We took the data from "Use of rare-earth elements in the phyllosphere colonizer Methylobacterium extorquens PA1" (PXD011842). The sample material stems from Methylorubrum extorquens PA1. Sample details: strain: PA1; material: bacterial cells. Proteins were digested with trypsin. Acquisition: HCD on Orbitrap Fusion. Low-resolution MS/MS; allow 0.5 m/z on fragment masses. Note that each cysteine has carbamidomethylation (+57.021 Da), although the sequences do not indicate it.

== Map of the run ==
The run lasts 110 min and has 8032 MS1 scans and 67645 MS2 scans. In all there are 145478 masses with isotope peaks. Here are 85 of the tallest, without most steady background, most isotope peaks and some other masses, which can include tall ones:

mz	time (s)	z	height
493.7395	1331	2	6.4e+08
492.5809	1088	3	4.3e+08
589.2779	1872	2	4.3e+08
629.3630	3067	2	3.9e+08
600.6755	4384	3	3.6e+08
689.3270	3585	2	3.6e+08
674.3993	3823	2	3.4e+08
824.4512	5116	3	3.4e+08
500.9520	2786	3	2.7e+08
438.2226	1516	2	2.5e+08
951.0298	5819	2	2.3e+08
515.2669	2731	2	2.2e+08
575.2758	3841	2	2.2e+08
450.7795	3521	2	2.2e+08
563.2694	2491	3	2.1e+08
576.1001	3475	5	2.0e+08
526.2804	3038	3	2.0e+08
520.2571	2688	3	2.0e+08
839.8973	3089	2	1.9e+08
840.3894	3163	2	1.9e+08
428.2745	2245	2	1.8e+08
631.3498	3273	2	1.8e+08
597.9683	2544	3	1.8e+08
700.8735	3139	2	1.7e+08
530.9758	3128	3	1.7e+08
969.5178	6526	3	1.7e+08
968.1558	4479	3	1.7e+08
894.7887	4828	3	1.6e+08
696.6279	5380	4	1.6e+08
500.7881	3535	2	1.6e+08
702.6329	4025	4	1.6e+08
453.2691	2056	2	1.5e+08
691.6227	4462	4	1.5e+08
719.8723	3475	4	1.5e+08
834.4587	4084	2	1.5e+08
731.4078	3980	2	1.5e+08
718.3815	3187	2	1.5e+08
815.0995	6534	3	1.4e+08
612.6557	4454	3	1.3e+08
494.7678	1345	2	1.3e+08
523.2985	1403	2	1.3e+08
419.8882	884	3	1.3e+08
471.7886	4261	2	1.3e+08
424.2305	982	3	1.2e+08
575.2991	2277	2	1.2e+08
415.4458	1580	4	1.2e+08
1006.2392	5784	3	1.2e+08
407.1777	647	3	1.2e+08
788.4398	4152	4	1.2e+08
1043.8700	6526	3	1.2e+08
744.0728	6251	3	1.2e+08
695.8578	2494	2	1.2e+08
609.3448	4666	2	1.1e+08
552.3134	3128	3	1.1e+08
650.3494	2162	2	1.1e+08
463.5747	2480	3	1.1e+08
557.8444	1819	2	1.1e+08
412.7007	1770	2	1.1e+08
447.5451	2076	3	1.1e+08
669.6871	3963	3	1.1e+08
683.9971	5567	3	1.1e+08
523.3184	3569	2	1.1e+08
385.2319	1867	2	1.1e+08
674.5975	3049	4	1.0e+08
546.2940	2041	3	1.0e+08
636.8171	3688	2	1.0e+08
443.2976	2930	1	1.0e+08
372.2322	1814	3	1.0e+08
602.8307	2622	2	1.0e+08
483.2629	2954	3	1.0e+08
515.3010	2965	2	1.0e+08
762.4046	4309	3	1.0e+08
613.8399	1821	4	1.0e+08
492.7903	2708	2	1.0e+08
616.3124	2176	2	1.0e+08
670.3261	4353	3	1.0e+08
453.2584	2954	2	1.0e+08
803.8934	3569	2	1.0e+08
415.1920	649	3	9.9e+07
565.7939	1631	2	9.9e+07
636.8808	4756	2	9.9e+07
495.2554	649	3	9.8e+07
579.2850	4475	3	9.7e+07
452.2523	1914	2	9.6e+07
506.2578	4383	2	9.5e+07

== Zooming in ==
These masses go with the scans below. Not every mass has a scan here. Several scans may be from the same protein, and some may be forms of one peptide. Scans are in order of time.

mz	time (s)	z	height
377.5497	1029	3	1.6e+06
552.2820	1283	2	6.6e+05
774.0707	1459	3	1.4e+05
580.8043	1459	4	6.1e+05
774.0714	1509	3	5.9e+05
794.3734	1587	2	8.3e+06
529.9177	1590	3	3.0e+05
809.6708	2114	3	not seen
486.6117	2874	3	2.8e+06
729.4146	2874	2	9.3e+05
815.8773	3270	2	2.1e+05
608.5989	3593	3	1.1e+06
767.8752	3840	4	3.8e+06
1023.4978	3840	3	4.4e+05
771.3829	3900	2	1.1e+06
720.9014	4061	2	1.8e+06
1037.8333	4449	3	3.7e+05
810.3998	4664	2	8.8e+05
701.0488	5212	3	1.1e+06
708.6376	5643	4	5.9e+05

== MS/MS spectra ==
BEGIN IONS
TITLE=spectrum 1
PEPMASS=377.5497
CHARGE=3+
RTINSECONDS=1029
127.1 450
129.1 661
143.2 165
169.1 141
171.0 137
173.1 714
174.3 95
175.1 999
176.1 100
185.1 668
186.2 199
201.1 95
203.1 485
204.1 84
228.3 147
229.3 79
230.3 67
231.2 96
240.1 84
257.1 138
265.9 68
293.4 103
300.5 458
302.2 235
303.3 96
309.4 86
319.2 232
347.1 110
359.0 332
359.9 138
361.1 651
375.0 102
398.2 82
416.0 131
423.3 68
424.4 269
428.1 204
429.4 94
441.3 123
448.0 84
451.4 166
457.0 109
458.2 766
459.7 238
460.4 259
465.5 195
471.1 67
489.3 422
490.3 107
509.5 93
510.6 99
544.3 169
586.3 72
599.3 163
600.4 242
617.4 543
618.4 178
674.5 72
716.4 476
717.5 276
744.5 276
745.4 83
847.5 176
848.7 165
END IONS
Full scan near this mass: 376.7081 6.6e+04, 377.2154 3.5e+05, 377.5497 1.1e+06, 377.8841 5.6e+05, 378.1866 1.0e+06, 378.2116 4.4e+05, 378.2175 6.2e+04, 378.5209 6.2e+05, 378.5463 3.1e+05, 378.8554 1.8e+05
Assignments:
ion	m/z
y1 +R	175.1
y3 +GE	361.1
y4 +K	489.3
y5 +Q	617.4
y5 2+	309.4
y6 +V	716.4
y6 2+	359.0
y7 +M	847.5
y7 2+	424.4
y8 2+ +A	459.7
y9 2+ +V	509.5
a2	185.1
y4 isotope	490.3
y5 isotope	618.4
y6 isotope	717.5
Possible sequences:
1. IVAMVQKGER: 99%

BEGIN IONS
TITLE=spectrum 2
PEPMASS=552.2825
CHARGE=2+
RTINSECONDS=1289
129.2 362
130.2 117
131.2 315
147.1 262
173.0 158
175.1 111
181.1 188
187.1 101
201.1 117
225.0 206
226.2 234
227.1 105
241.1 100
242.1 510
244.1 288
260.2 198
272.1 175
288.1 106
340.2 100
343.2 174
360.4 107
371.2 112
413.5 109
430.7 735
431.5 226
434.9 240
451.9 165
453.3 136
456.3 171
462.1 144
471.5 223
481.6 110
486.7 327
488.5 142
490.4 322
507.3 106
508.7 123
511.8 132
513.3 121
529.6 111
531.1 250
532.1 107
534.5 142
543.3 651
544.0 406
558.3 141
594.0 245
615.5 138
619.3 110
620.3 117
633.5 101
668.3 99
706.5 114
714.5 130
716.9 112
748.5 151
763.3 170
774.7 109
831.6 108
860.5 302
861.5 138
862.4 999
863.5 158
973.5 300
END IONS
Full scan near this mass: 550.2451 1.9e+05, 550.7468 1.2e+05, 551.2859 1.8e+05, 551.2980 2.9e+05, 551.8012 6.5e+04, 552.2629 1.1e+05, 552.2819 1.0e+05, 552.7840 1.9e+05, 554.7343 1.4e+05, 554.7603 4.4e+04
Assignments:
ion	m/z
y1 +K	147.1
y2 +L	260.2
y4 +TE	490.4
y5 +E	619.3
y6 +E	748.5
y7 +N	862.4
b2 +LQ	242.1
y1-H2O	129.2
y3-H2O	371.2
y8-NH3	973.5
p-H2O 2+	543.3
y7 isotope	863.5
Possible sequences:
1. LQNEETELK: 99%

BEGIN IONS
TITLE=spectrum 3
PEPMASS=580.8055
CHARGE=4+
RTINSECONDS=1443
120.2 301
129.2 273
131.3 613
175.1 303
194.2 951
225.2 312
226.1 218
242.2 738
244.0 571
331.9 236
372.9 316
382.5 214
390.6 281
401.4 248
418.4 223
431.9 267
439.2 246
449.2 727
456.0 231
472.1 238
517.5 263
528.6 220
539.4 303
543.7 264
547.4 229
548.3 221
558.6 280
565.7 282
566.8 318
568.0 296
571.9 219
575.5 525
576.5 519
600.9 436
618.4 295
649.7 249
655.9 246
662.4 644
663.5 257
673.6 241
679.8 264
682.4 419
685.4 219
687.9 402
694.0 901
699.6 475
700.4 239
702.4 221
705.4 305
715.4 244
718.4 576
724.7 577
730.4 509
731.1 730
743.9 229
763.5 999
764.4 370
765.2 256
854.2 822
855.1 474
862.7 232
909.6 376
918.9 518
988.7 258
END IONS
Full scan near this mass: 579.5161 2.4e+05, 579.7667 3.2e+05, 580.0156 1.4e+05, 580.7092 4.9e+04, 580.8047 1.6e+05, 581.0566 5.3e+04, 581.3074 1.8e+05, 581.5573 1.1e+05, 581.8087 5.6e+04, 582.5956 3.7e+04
Assignments:
ion	m/z
y5	575.5
y6 +S	662.4
y6 2+	331.9
y7 +T	763.5
y7 2+	382.5
y8 +V	862.7
y8 2+	431.9
y11 2+ +GGT	539.4
y13 2+ +TG	618.4
y14 2+ +K	682.4
y17 2+ +TEL	854.2
y18 2+ +E	918.9
y19 3+ +E	655.9
y20 3+ +N	694.0
b2 +LQ	242.2
b6	715.4
b9 2+ +ELK	543.7
y1-H2O	129.2
y14-H2O 2+	673.6
y6 isotope	663.5
y7 isotope	764.4
Possible sequences:
1. LQNEETELKTGGGTVTSAQTKK: 99%

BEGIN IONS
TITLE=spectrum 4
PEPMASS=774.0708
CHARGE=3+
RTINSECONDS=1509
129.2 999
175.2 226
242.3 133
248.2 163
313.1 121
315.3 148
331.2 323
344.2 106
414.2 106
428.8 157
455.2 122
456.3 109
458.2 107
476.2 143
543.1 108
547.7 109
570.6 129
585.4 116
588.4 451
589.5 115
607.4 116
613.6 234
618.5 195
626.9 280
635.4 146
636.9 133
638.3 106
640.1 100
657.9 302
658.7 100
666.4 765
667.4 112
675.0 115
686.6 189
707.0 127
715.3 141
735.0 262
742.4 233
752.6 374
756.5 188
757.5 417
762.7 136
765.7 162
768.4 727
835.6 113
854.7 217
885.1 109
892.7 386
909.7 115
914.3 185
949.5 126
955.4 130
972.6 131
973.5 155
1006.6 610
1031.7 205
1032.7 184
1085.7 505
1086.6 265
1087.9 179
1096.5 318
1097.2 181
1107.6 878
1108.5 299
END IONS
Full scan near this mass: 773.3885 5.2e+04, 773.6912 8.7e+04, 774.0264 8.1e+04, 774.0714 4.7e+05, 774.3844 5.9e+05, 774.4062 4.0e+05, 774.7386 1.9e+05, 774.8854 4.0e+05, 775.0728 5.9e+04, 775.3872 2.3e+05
Assignments:
ion	m/z
y2 +TK	248.2
y6	635.4
y8 +TV	835.6
y9 +G	892.7
y10 +G	949.5
y11 +G	1006.6
y12 +T	1107.6
y14 2+ +LK	675.0
y17 2+ +ETE	854.7
y21 2+	1096.5
b2 +KL	242.3
b6	742.4
b8 +TE	972.6
b9 +L	1085.7
b11 2+ +KT	657.9
b12 2+ +G	686.6
b12 3+	458.2
b13 2+ +G	715.3
y1-H2O	129.2
b8-NH3	955.4
b17-H2O 2+	885.1
y13 2+ or y6-NH3	618.5
p-H2O 3+	768.4
b9 isotope	1086.6
y12 isotope	1108.5
Possible sequences:
1. KLQNEETELKTGGGTVTSAQTK: 99%

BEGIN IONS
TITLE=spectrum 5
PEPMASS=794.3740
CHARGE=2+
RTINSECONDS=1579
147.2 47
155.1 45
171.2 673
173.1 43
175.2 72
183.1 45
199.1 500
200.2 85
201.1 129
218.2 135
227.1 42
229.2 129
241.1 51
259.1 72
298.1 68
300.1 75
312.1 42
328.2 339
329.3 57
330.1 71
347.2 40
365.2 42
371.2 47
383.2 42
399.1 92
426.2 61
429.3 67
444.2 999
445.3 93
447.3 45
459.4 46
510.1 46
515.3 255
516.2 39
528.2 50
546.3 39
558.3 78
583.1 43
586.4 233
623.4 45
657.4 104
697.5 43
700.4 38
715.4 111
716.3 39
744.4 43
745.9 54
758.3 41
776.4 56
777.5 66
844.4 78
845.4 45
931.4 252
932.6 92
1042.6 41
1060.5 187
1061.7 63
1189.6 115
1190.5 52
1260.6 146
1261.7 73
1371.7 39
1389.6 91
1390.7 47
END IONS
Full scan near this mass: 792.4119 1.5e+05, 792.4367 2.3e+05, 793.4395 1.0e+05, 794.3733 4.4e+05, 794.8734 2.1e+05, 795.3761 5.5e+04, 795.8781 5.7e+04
Assignments:
ion	m/z
y1 +K	147.2
y2 +A	218.2
y3 +E	347.2
y4 +P	444.2
y5 +A	515.3
y6 +A	586.4
y7 +E	715.4
y8 +E	844.4
y9 +S	931.4
y10 +E	1060.5
y11 +E	1189.6
y12 +A	1260.6
y13 +E	1389.6
b2 +VV	199.1
b3 +E	328.2
b4 +A	399.1
b5 +E	528.2
b6 +E	657.4
b7 +S	744.4
y2-NH3	201.1
y3-NH3	330.1
y4-H2O	426.2
y7-H2O	697.5
y13-H2O	1371.7
a2	171.2
a4	371.2
y4 isotope	445.3
y5 isotope	516.2
y9 isotope	932.6
y10 isotope	1061.7
y11 isotope	1190.5
y12 isotope	1261.7
y13 isotope	1390.7
Possible sequences:
1. VVEAEESEEAAPEAK: 99%

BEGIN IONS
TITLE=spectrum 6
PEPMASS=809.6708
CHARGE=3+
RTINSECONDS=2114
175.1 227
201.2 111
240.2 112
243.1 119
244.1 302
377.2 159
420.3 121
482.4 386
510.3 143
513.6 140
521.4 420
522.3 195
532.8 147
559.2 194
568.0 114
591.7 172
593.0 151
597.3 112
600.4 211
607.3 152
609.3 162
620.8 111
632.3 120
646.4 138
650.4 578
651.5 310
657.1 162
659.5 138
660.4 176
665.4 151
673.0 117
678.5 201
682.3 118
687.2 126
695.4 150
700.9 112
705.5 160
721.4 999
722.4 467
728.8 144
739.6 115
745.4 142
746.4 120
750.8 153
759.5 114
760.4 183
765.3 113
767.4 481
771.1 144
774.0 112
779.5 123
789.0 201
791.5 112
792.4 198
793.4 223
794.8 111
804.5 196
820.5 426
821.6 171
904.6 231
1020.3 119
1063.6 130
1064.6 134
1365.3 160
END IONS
Assignments:
ion	m/z
y1 +R	175.1
y4 +SGT	420.3
y5 +T	521.4
y6 +E	650.4
y7 +A	721.4
y8 +V	820.5
y11 +GGE	1063.6
b3 +AN(deam)G	244.1
b7	660.4
b16 2+	804.5
b12-H2O 2+	609.3
y6-H2O or a7	632.3
y5 isotope	522.3
y6 isotope	651.5
y7 isotope	722.4
y8 isotope	821.6
Possible sequences:
1. AN(deam)GEASEEEESTEGGEVAETSGTR: 80%
2. something unlisted: 20%

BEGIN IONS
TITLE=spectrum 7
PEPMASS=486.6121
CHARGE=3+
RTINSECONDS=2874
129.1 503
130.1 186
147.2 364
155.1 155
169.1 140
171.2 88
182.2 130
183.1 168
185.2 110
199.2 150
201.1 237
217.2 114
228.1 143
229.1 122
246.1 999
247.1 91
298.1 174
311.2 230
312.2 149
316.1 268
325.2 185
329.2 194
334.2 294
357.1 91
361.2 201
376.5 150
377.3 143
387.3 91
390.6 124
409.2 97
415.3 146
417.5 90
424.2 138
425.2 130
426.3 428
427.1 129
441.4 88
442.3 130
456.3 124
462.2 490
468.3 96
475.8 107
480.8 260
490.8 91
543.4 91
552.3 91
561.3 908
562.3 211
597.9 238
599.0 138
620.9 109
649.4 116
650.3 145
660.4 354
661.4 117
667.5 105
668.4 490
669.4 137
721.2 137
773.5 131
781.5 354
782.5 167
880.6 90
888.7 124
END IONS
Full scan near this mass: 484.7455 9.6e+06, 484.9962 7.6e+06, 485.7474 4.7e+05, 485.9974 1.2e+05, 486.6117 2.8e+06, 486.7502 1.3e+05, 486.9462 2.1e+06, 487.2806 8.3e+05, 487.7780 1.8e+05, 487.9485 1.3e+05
Assignments:
ion	m/z
y1 +K	147.2
y2 +V	246.1
y3 +D	361.2
y4 +T	462.2
y5 +V	561.3
y6 +V	660.4
y7 +I	773.5
y7 2+	387.3
b3 +QAE	329.2
y1-H2O	129.1
y2-H2O	228.1
b2-NH3	183.1
b4-H2O	424.2
b5-H2O	552.3
p-H2O 3+	480.8
y5 isotope	562.3
y6 isotope	661.4
Possible sequences:
1. QAELKDIVVTDVK: 99%

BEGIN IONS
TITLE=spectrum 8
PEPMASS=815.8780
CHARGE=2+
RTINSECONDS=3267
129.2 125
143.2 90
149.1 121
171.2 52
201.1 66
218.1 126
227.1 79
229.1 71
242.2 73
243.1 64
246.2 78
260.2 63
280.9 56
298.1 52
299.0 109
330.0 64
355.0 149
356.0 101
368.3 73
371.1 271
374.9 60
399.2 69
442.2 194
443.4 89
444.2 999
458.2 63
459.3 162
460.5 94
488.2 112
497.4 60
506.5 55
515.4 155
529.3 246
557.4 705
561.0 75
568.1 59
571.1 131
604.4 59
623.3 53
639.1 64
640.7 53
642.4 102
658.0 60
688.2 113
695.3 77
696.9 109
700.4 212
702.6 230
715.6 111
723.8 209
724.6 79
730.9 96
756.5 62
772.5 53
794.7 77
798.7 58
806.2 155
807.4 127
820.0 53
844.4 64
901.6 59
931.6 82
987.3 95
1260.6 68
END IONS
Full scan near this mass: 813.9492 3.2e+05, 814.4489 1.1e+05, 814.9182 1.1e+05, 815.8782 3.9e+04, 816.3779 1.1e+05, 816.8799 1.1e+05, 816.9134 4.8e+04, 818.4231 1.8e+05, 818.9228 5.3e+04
Against scan 5, the neutral mass is about 43.01 Da heavier. The peaks in common include scan 5's y2, y4, y5, y7, y8, y9 and y12. Shifted by that mass: scan 5's b2 to 242.2, b3 to 371.1, b4 to 442.2, b5 to 571.1, b6 to 700.4.
Assignments:
ion	m/z
y2 +AK	218.1
y4 +PE	444.2
y5 +A	515.4
y7 +EA	715.6
y8 +E	844.4
y9 +S	931.6
y12 +AEE	1260.6
y13 2+ +E	695.3
b1 +(carb)-V	143.2
b2 +V	242.2
b3 +E	371.1
b4 +A	442.2
b5 +E	571.1
b6 +E	700.4
y1-H2O	129.2
y2-NH3	201.1
y3-NH3	330.0
Possible sequences:
1. (carb)-VVEAEESEEAAPEAK: 90%

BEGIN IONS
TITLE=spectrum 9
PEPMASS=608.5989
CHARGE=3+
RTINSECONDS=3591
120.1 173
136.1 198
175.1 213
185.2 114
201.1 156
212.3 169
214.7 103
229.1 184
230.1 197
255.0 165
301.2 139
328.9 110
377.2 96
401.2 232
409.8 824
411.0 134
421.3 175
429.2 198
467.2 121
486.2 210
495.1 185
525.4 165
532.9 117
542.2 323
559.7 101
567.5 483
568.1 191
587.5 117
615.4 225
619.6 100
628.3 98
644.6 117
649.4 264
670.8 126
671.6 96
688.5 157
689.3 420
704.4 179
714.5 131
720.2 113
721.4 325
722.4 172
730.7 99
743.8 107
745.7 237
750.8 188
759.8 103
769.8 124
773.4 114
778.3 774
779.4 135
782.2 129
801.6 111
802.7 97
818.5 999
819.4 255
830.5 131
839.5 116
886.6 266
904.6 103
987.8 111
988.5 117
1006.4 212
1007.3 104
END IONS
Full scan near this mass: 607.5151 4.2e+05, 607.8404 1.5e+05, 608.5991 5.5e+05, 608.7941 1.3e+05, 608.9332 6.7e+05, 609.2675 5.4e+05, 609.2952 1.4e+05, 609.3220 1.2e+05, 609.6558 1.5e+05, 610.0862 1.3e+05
Assignments:
ion	m/z
y1 +R	175.1
y3 +MD	421.3
y5 +NW	721.4
y6 +P	818.5
y6 2+	409.8
y7 2+ +D	467.2
b2 +HY	301.2
b3 +Q	429.2
b4 +G	486.2
b5 +Y	649.4
b6 +E	778.3
b8 +LD	1006.4
y5-NH3	704.4
y11-H2O 2+	689.3
a3	401.2
imm Y	136.1
y5 isotope	722.4
b6 isotope	779.4
y6 isotope	819.4
b8 isotope	1007.3
Possible sequences:
1. HYQGYELDPNWMDR: 99%

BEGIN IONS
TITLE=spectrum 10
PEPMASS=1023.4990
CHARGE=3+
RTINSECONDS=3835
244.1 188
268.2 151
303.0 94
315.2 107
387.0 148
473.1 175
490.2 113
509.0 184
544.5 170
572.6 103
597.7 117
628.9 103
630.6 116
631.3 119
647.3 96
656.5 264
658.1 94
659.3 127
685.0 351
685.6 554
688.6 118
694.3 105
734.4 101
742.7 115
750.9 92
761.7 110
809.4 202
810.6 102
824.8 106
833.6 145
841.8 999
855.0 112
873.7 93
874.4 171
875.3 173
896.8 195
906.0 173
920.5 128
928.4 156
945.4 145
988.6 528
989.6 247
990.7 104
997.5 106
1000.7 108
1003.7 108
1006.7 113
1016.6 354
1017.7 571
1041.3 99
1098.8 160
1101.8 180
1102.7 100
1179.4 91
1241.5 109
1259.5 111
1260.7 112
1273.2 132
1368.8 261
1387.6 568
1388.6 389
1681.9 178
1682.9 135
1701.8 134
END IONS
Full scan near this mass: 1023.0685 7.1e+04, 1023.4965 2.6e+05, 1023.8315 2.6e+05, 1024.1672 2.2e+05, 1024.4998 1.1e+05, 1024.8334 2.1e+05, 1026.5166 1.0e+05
Assignments:
ion	m/z
y2 +KR	303.0
y5 +AAV	544.5
y6 +D	659.3
y8 +LT	873.7
y9 +D	988.6
y10 +L	1101.8
y12 2+ +PL	656.5
y13 +G	1368.8
y16 +PTD	1681.9
y16 2+	841.8
b8	874.4
b9 +A	945.4
b10 +A	1016.6
b10 2+	509.0
b12 +QD	1259.5
b12 2+	630.6
b13 +Q	1387.6
b13 2+	694.3
b20 2+	1041.3
b12-H2O	1241.5
b9 2+ or y4	473.1
y13 2+ or y19 3+	685.0
y14 2+ or b14 2+	742.7
b9-NH3 or b18 2+	928.4
p-H2O 3+	1017.7
y9 isotope	989.6
y10 isotope	1102.7
b13 isotope	1388.6
y16 isotope	1682.9
Possible sequences:
1. ATERDDADAAQDQPTDGPLLDLTDAAVKR: 99%

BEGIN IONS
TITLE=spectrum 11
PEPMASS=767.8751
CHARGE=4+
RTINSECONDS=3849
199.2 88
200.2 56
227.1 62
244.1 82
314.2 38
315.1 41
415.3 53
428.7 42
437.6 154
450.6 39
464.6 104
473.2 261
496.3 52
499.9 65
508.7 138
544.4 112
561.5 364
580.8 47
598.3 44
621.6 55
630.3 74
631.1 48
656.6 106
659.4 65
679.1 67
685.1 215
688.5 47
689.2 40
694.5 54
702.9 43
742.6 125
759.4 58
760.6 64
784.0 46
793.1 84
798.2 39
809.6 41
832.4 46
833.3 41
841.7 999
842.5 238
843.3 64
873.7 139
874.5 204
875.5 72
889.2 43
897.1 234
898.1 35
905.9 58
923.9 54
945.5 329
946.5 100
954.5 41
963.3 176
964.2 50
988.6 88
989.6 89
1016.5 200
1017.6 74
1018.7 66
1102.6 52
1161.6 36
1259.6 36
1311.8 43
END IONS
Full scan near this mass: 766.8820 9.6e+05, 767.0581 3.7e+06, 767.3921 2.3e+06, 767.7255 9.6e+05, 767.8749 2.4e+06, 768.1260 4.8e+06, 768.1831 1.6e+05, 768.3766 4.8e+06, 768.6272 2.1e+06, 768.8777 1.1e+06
Same neutral mass as scan 10, in a different charge state and at about the same time. The peaks in common include scan 10's b12 2+, b13 2+, y5, y6, y8, y9, y12 2+ and y16 2+.
Assignments:
ion	m/z
y5	544.4
y6 +D	659.4
y7 +T	760.6
y8 +L	873.7
y9 +D	988.6
y12 +PLL	1311.8
y12 2+	656.6
y15 2+ +TDG	793.1
y16 2+ +P	841.7
y16 3+	561.5
y18 2+ +DQ	963.3
b6	688.5
b7 +A	759.4
b8 +D	874.5
b9 +A	945.5
b10 +A	1016.5
b10 2+	508.7
b12 +QD	1259.6
b12 2+	630.3
b13 2+ +Q	694.5
y15-H2O 2+	784.0
y8 2+ or b8 2+	437.6
b9 2+ or y4	473.2
y13 2+ or y19 3+	685.1
y14 2+ or y7-H2O	742.6
b8 isotope	875.5
b9 isotope	946.5
b10 isotope	1017.6
Possible sequences:
1. ATERDDADAAQDQPTDGPLLDLTDAAVKR: 99%

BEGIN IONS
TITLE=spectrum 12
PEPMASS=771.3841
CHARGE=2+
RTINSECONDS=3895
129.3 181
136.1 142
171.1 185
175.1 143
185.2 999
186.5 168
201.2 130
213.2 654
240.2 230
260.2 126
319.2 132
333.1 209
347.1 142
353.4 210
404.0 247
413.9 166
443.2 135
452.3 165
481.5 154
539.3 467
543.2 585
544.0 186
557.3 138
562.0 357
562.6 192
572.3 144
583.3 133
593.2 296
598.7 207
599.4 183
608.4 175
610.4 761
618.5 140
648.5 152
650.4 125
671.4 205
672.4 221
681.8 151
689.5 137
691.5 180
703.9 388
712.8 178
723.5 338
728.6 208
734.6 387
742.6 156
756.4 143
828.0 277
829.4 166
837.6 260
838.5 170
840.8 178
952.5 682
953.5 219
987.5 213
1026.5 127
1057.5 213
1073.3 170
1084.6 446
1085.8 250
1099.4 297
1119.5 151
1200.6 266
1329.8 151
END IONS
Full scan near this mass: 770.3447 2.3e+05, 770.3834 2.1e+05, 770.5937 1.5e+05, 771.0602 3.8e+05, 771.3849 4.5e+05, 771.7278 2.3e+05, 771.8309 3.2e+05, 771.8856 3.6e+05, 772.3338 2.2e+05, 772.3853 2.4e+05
Assignments:
ion	m/z
y1 +R	175.1
y3 +NY	452.3
y4 +S	539.3
y5 +A	610.4
y6 +I	723.5
y7 +N	837.6
y8 +D	952.5
y10 +TF	1200.6
b2 +VL	213.2
b4 +ET	443.2
b5-H2O	572.3
a2	185.2
imm Y	136.1
y7 isotope	838.5
y8 isotope	953.5
Possible sequences:
1. VLETFDNIASNYR: 99%

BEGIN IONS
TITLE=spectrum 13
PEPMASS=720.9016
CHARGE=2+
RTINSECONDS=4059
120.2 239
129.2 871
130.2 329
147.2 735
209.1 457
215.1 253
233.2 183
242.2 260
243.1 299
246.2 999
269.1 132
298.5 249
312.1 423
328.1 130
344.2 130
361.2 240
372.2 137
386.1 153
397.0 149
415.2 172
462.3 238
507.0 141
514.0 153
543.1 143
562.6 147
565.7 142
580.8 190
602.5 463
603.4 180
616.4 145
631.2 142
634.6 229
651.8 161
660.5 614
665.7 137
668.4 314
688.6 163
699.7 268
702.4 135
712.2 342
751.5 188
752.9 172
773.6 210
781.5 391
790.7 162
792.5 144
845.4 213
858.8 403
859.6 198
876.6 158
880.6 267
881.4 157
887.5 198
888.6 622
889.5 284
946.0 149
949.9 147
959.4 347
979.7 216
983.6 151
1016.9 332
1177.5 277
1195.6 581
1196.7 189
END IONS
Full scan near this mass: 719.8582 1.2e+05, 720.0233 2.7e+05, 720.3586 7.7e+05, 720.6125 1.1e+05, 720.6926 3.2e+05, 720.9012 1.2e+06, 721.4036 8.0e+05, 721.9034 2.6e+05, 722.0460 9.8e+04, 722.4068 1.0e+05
Against scan 7, this peptide measures about 17.03 Da lighter. Shared peaks include scan 7's y1, y2, y3, y4, y6 and y7. Moved by the same mass: scan 7's b3 to 312.1.
Assignments:
ion	m/z
y1 +K	147.2
y2 +V	246.2
y3 +D	361.2
y4 +T	462.3
y6 +VV	660.5
y7 +I	773.6
y8 +D	888.6
y9 +K	1016.9
y10 2+ +L	565.7
y12 2+ +AE	665.7
b3 +(pyro)-QAE	312.1
b6 +LKD	668.4
b7 +I	781.5
b8 +V	880.6
b9 +V	979.7
b11 +TD	1195.6
y1-H2O	129.2
y3-NH3	344.2
p-H2O 2+	712.2
y8 isotope	889.5
b11 isotope	1196.7
Possible sequences:
1. (pyro)-QAELKDIVVTDVK: 99%

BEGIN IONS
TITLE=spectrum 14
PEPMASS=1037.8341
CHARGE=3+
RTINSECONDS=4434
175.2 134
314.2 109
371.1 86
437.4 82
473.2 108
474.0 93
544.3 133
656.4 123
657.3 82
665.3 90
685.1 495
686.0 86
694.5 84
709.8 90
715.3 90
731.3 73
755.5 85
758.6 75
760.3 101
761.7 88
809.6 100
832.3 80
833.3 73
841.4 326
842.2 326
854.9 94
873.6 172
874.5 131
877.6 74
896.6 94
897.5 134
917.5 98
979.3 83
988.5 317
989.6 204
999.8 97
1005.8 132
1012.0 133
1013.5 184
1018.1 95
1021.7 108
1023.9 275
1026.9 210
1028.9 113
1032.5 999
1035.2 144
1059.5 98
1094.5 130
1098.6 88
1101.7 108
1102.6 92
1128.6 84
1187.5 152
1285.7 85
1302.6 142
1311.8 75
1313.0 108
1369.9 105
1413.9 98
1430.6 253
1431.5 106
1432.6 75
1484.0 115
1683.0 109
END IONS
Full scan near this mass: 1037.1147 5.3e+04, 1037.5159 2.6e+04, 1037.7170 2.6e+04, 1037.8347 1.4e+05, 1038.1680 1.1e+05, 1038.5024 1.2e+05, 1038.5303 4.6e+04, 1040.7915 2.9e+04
Assignments:
ion	m/z
y1 +R	175.2
y5	544.3
y8 +LTD	873.6
y8 2+	437.4
y9 +D	988.5
y10 +L	1101.7
y12 +PL	1311.8
y12 2+	656.4
y16 2+	841.4
y21 2+	1098.6
b6	731.3
b10	1059.5
b11 +Q	1187.5
b12 +D	1302.6
b13 +Q	1430.6
y17-H2O 2+	896.6
y19-H2O 2+	1018.1
b14-H2O 2+	755.5
y19 3+ or y13 2+	685.1
y9 isotope	989.6
y10 isotope	1102.6
b13 isotope	1431.5
Possible sequences:
1. (carb)-ATERDDADAAQDQPTDGPLLDLTDAAVKR: 35%
2. something unlisted: 65%

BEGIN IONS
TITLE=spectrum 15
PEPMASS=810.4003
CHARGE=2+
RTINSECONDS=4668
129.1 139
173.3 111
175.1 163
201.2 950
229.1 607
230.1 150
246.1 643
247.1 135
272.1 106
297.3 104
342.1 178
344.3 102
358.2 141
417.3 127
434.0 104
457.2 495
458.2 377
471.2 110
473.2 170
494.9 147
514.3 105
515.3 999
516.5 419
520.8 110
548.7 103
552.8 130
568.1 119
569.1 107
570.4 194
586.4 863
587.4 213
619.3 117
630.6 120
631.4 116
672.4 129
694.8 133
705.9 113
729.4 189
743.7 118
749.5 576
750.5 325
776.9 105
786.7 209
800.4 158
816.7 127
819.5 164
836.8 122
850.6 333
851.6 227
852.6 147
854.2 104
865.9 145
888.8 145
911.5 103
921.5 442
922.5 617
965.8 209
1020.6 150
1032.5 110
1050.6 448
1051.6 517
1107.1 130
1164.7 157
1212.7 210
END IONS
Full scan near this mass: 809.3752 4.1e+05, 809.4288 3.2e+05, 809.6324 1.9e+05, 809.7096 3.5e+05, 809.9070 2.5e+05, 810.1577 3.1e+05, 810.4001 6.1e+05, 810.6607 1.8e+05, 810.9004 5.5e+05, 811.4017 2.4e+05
Assignments:
ion	m/z
y1 +R	175.1
y2 +A	246.1
y5 +GPD	515.3
y6 +A	586.4
y7 +Y	749.5
y8 +T	850.6
y9 +A	921.5
y10 +E	1050.6
b2 +DI	229.1
b3 +I	342.1
b4 +D	457.2
b5 +L	570.4
y10-H2O	1032.5
a2	201.2
y5 isotope	516.5
y6 isotope	587.4
y7 isotope	750.5
y8 isotope	851.6
Possible sequences:
1. DIIDLEATYAGPDAR: 99%

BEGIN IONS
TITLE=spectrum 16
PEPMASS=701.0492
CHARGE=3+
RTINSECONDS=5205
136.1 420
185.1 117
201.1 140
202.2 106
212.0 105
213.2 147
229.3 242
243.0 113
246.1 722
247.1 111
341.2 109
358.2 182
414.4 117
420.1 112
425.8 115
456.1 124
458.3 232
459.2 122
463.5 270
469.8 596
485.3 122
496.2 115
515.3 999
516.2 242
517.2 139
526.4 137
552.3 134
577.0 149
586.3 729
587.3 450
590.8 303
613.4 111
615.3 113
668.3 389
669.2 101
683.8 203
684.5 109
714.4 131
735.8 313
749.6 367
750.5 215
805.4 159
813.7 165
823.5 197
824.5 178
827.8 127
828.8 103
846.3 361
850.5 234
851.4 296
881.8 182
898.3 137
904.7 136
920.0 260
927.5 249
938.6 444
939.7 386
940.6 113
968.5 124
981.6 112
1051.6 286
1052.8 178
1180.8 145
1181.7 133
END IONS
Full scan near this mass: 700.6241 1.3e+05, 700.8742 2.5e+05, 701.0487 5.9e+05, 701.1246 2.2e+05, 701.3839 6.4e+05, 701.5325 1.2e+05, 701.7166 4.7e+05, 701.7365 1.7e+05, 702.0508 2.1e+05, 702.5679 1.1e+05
Relative to scan 15, the neutral mass is about 481.34 Da heavier. Recurring here: scan 15's y2, y5, y6 and y8. Moved by the same mass: scan 15's b3 to 823.5 (b7 here), b4 to 938.6 (b8 here), b5 to 1051.6 (b9 here).
Assignments:
ion	m/z
y2 +AR	246.1
y4 +PD	458.3
y5 +G	515.3
y6 +A	586.3
y8 +TY	850.5
y8 2+	425.8
y18 3+	668.3
b2 +VL	213.2
b7	823.5
b8 +D	938.6
b8 2+	469.8
b9 +L	1051.6
b9 2+	526.4
b10 +E	1180.8
b10 2+	590.8
a2	185.1
y7 or b13-H2O 2+	749.6
imm Y	136.1
y5 isotope	516.2
b9 isotope	1052.8
b10 isotope	1181.7
Possible sequences:
1. VLLRDIIDLEATYAGPDAR: 99%

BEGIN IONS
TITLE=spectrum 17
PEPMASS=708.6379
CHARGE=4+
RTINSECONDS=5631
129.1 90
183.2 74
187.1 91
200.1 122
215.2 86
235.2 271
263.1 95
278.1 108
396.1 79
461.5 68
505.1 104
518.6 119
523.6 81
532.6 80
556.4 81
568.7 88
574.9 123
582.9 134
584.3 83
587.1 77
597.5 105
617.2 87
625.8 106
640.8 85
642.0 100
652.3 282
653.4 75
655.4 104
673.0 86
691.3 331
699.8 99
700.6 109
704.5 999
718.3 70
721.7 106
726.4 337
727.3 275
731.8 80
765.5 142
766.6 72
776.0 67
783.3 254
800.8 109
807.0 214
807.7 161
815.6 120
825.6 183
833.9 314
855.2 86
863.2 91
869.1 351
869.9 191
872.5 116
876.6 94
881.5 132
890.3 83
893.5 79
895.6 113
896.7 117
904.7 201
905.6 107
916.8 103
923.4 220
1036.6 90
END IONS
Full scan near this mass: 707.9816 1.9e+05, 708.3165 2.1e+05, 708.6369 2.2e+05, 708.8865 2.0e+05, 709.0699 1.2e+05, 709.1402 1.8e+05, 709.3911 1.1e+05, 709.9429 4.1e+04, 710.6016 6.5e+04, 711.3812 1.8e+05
Assignments:
ion	m/z
y5	652.3
y6 +I	765.5
y7 +Q	893.5
y9 2+ +GL	532.6
y10 2+ +T	582.9
y14 2+	783.3
y15 2+ +T	833.9
y16 2+ +L	890.3
y21 3+	807.0
y23 3+ +AD	869.1
y1-H2O	129.1
b4-H2O	396.1
b8-NH3	923.4
b17-H2O 2+	904.7
a2	200.1
y12 2+ or b12 2+	691.3
y13 2+ or b13 2+	726.4
p-H2O 4+	704.5
y5 isotope	653.4
y6 isotope	766.6
Possible sequences:
1. QVADLREQILTLASETGLQIGEYRK: 99%

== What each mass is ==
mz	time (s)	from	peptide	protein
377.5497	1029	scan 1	IVAMVQKGER	rpoD
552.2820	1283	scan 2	LQNEETELK	rpoD
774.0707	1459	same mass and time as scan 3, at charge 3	LQNEETELKTGGGTVTSAQTKK	rpoD
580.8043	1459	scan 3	LQNEETELKTGGGTVTSAQTKK	rpoD
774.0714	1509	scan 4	KLQNEETELKTGGGTVTSAQTK	rpoD
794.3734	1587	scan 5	VVEAEESEEAAPEAK	rpoD
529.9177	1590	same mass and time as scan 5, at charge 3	VVEAEESEEAAPEAK	rpoD
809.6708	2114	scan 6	AN(deam)GEASEEEESTEGGEVAETSGTR (uncertain)	rpoD, if the peptide is right
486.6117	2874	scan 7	QAELKDIVVTDVK	rpoD
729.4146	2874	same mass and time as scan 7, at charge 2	QAELKDIVVTDVK	rpoD
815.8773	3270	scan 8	(carb)-VVEAEESEEAAPEAK	rpoD
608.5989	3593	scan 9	HYQGYELDPNWMDR	rpoD
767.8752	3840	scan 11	ATERDDADAAQDQPTDGPLLDLTDAAVKR	rpoD
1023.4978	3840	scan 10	ATERDDADAAQDQPTDGPLLDLTDAAVKR	rpoD
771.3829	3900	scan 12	VLETFDNIASNYR	rpoD
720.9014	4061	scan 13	(pyro)-QAELKDIVVTDVK	rpoD
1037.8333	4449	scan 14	(carb)-ATERDDADAAQDQPTDGPLLDLTDAAVKR (only a guess)	rpoD, if the peptide is right
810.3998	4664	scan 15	DIIDLEATYAGPDAR	rpoD
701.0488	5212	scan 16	VLLRDIIDLEATYAGPDAR	rpoD
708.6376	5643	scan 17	QVADLREQILTLASETGLQIGEYRK	rpoD

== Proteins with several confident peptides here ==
- Scans 1, 2, 3, 4, 5, 7, 8, 9, 10, 11, 12, 13, 15, 16 and 17: 12 peptides of RNA polymerase sigma factor RpoD (rpoD, A0A2N9AYB8, Methylorubrum extorquens). These scans cover residues 5-33, 77-91, 193-211, 259-271, 275-310, 357-370 and 389-423 of its 666 residues. Scans 6 and 14 may belong here too.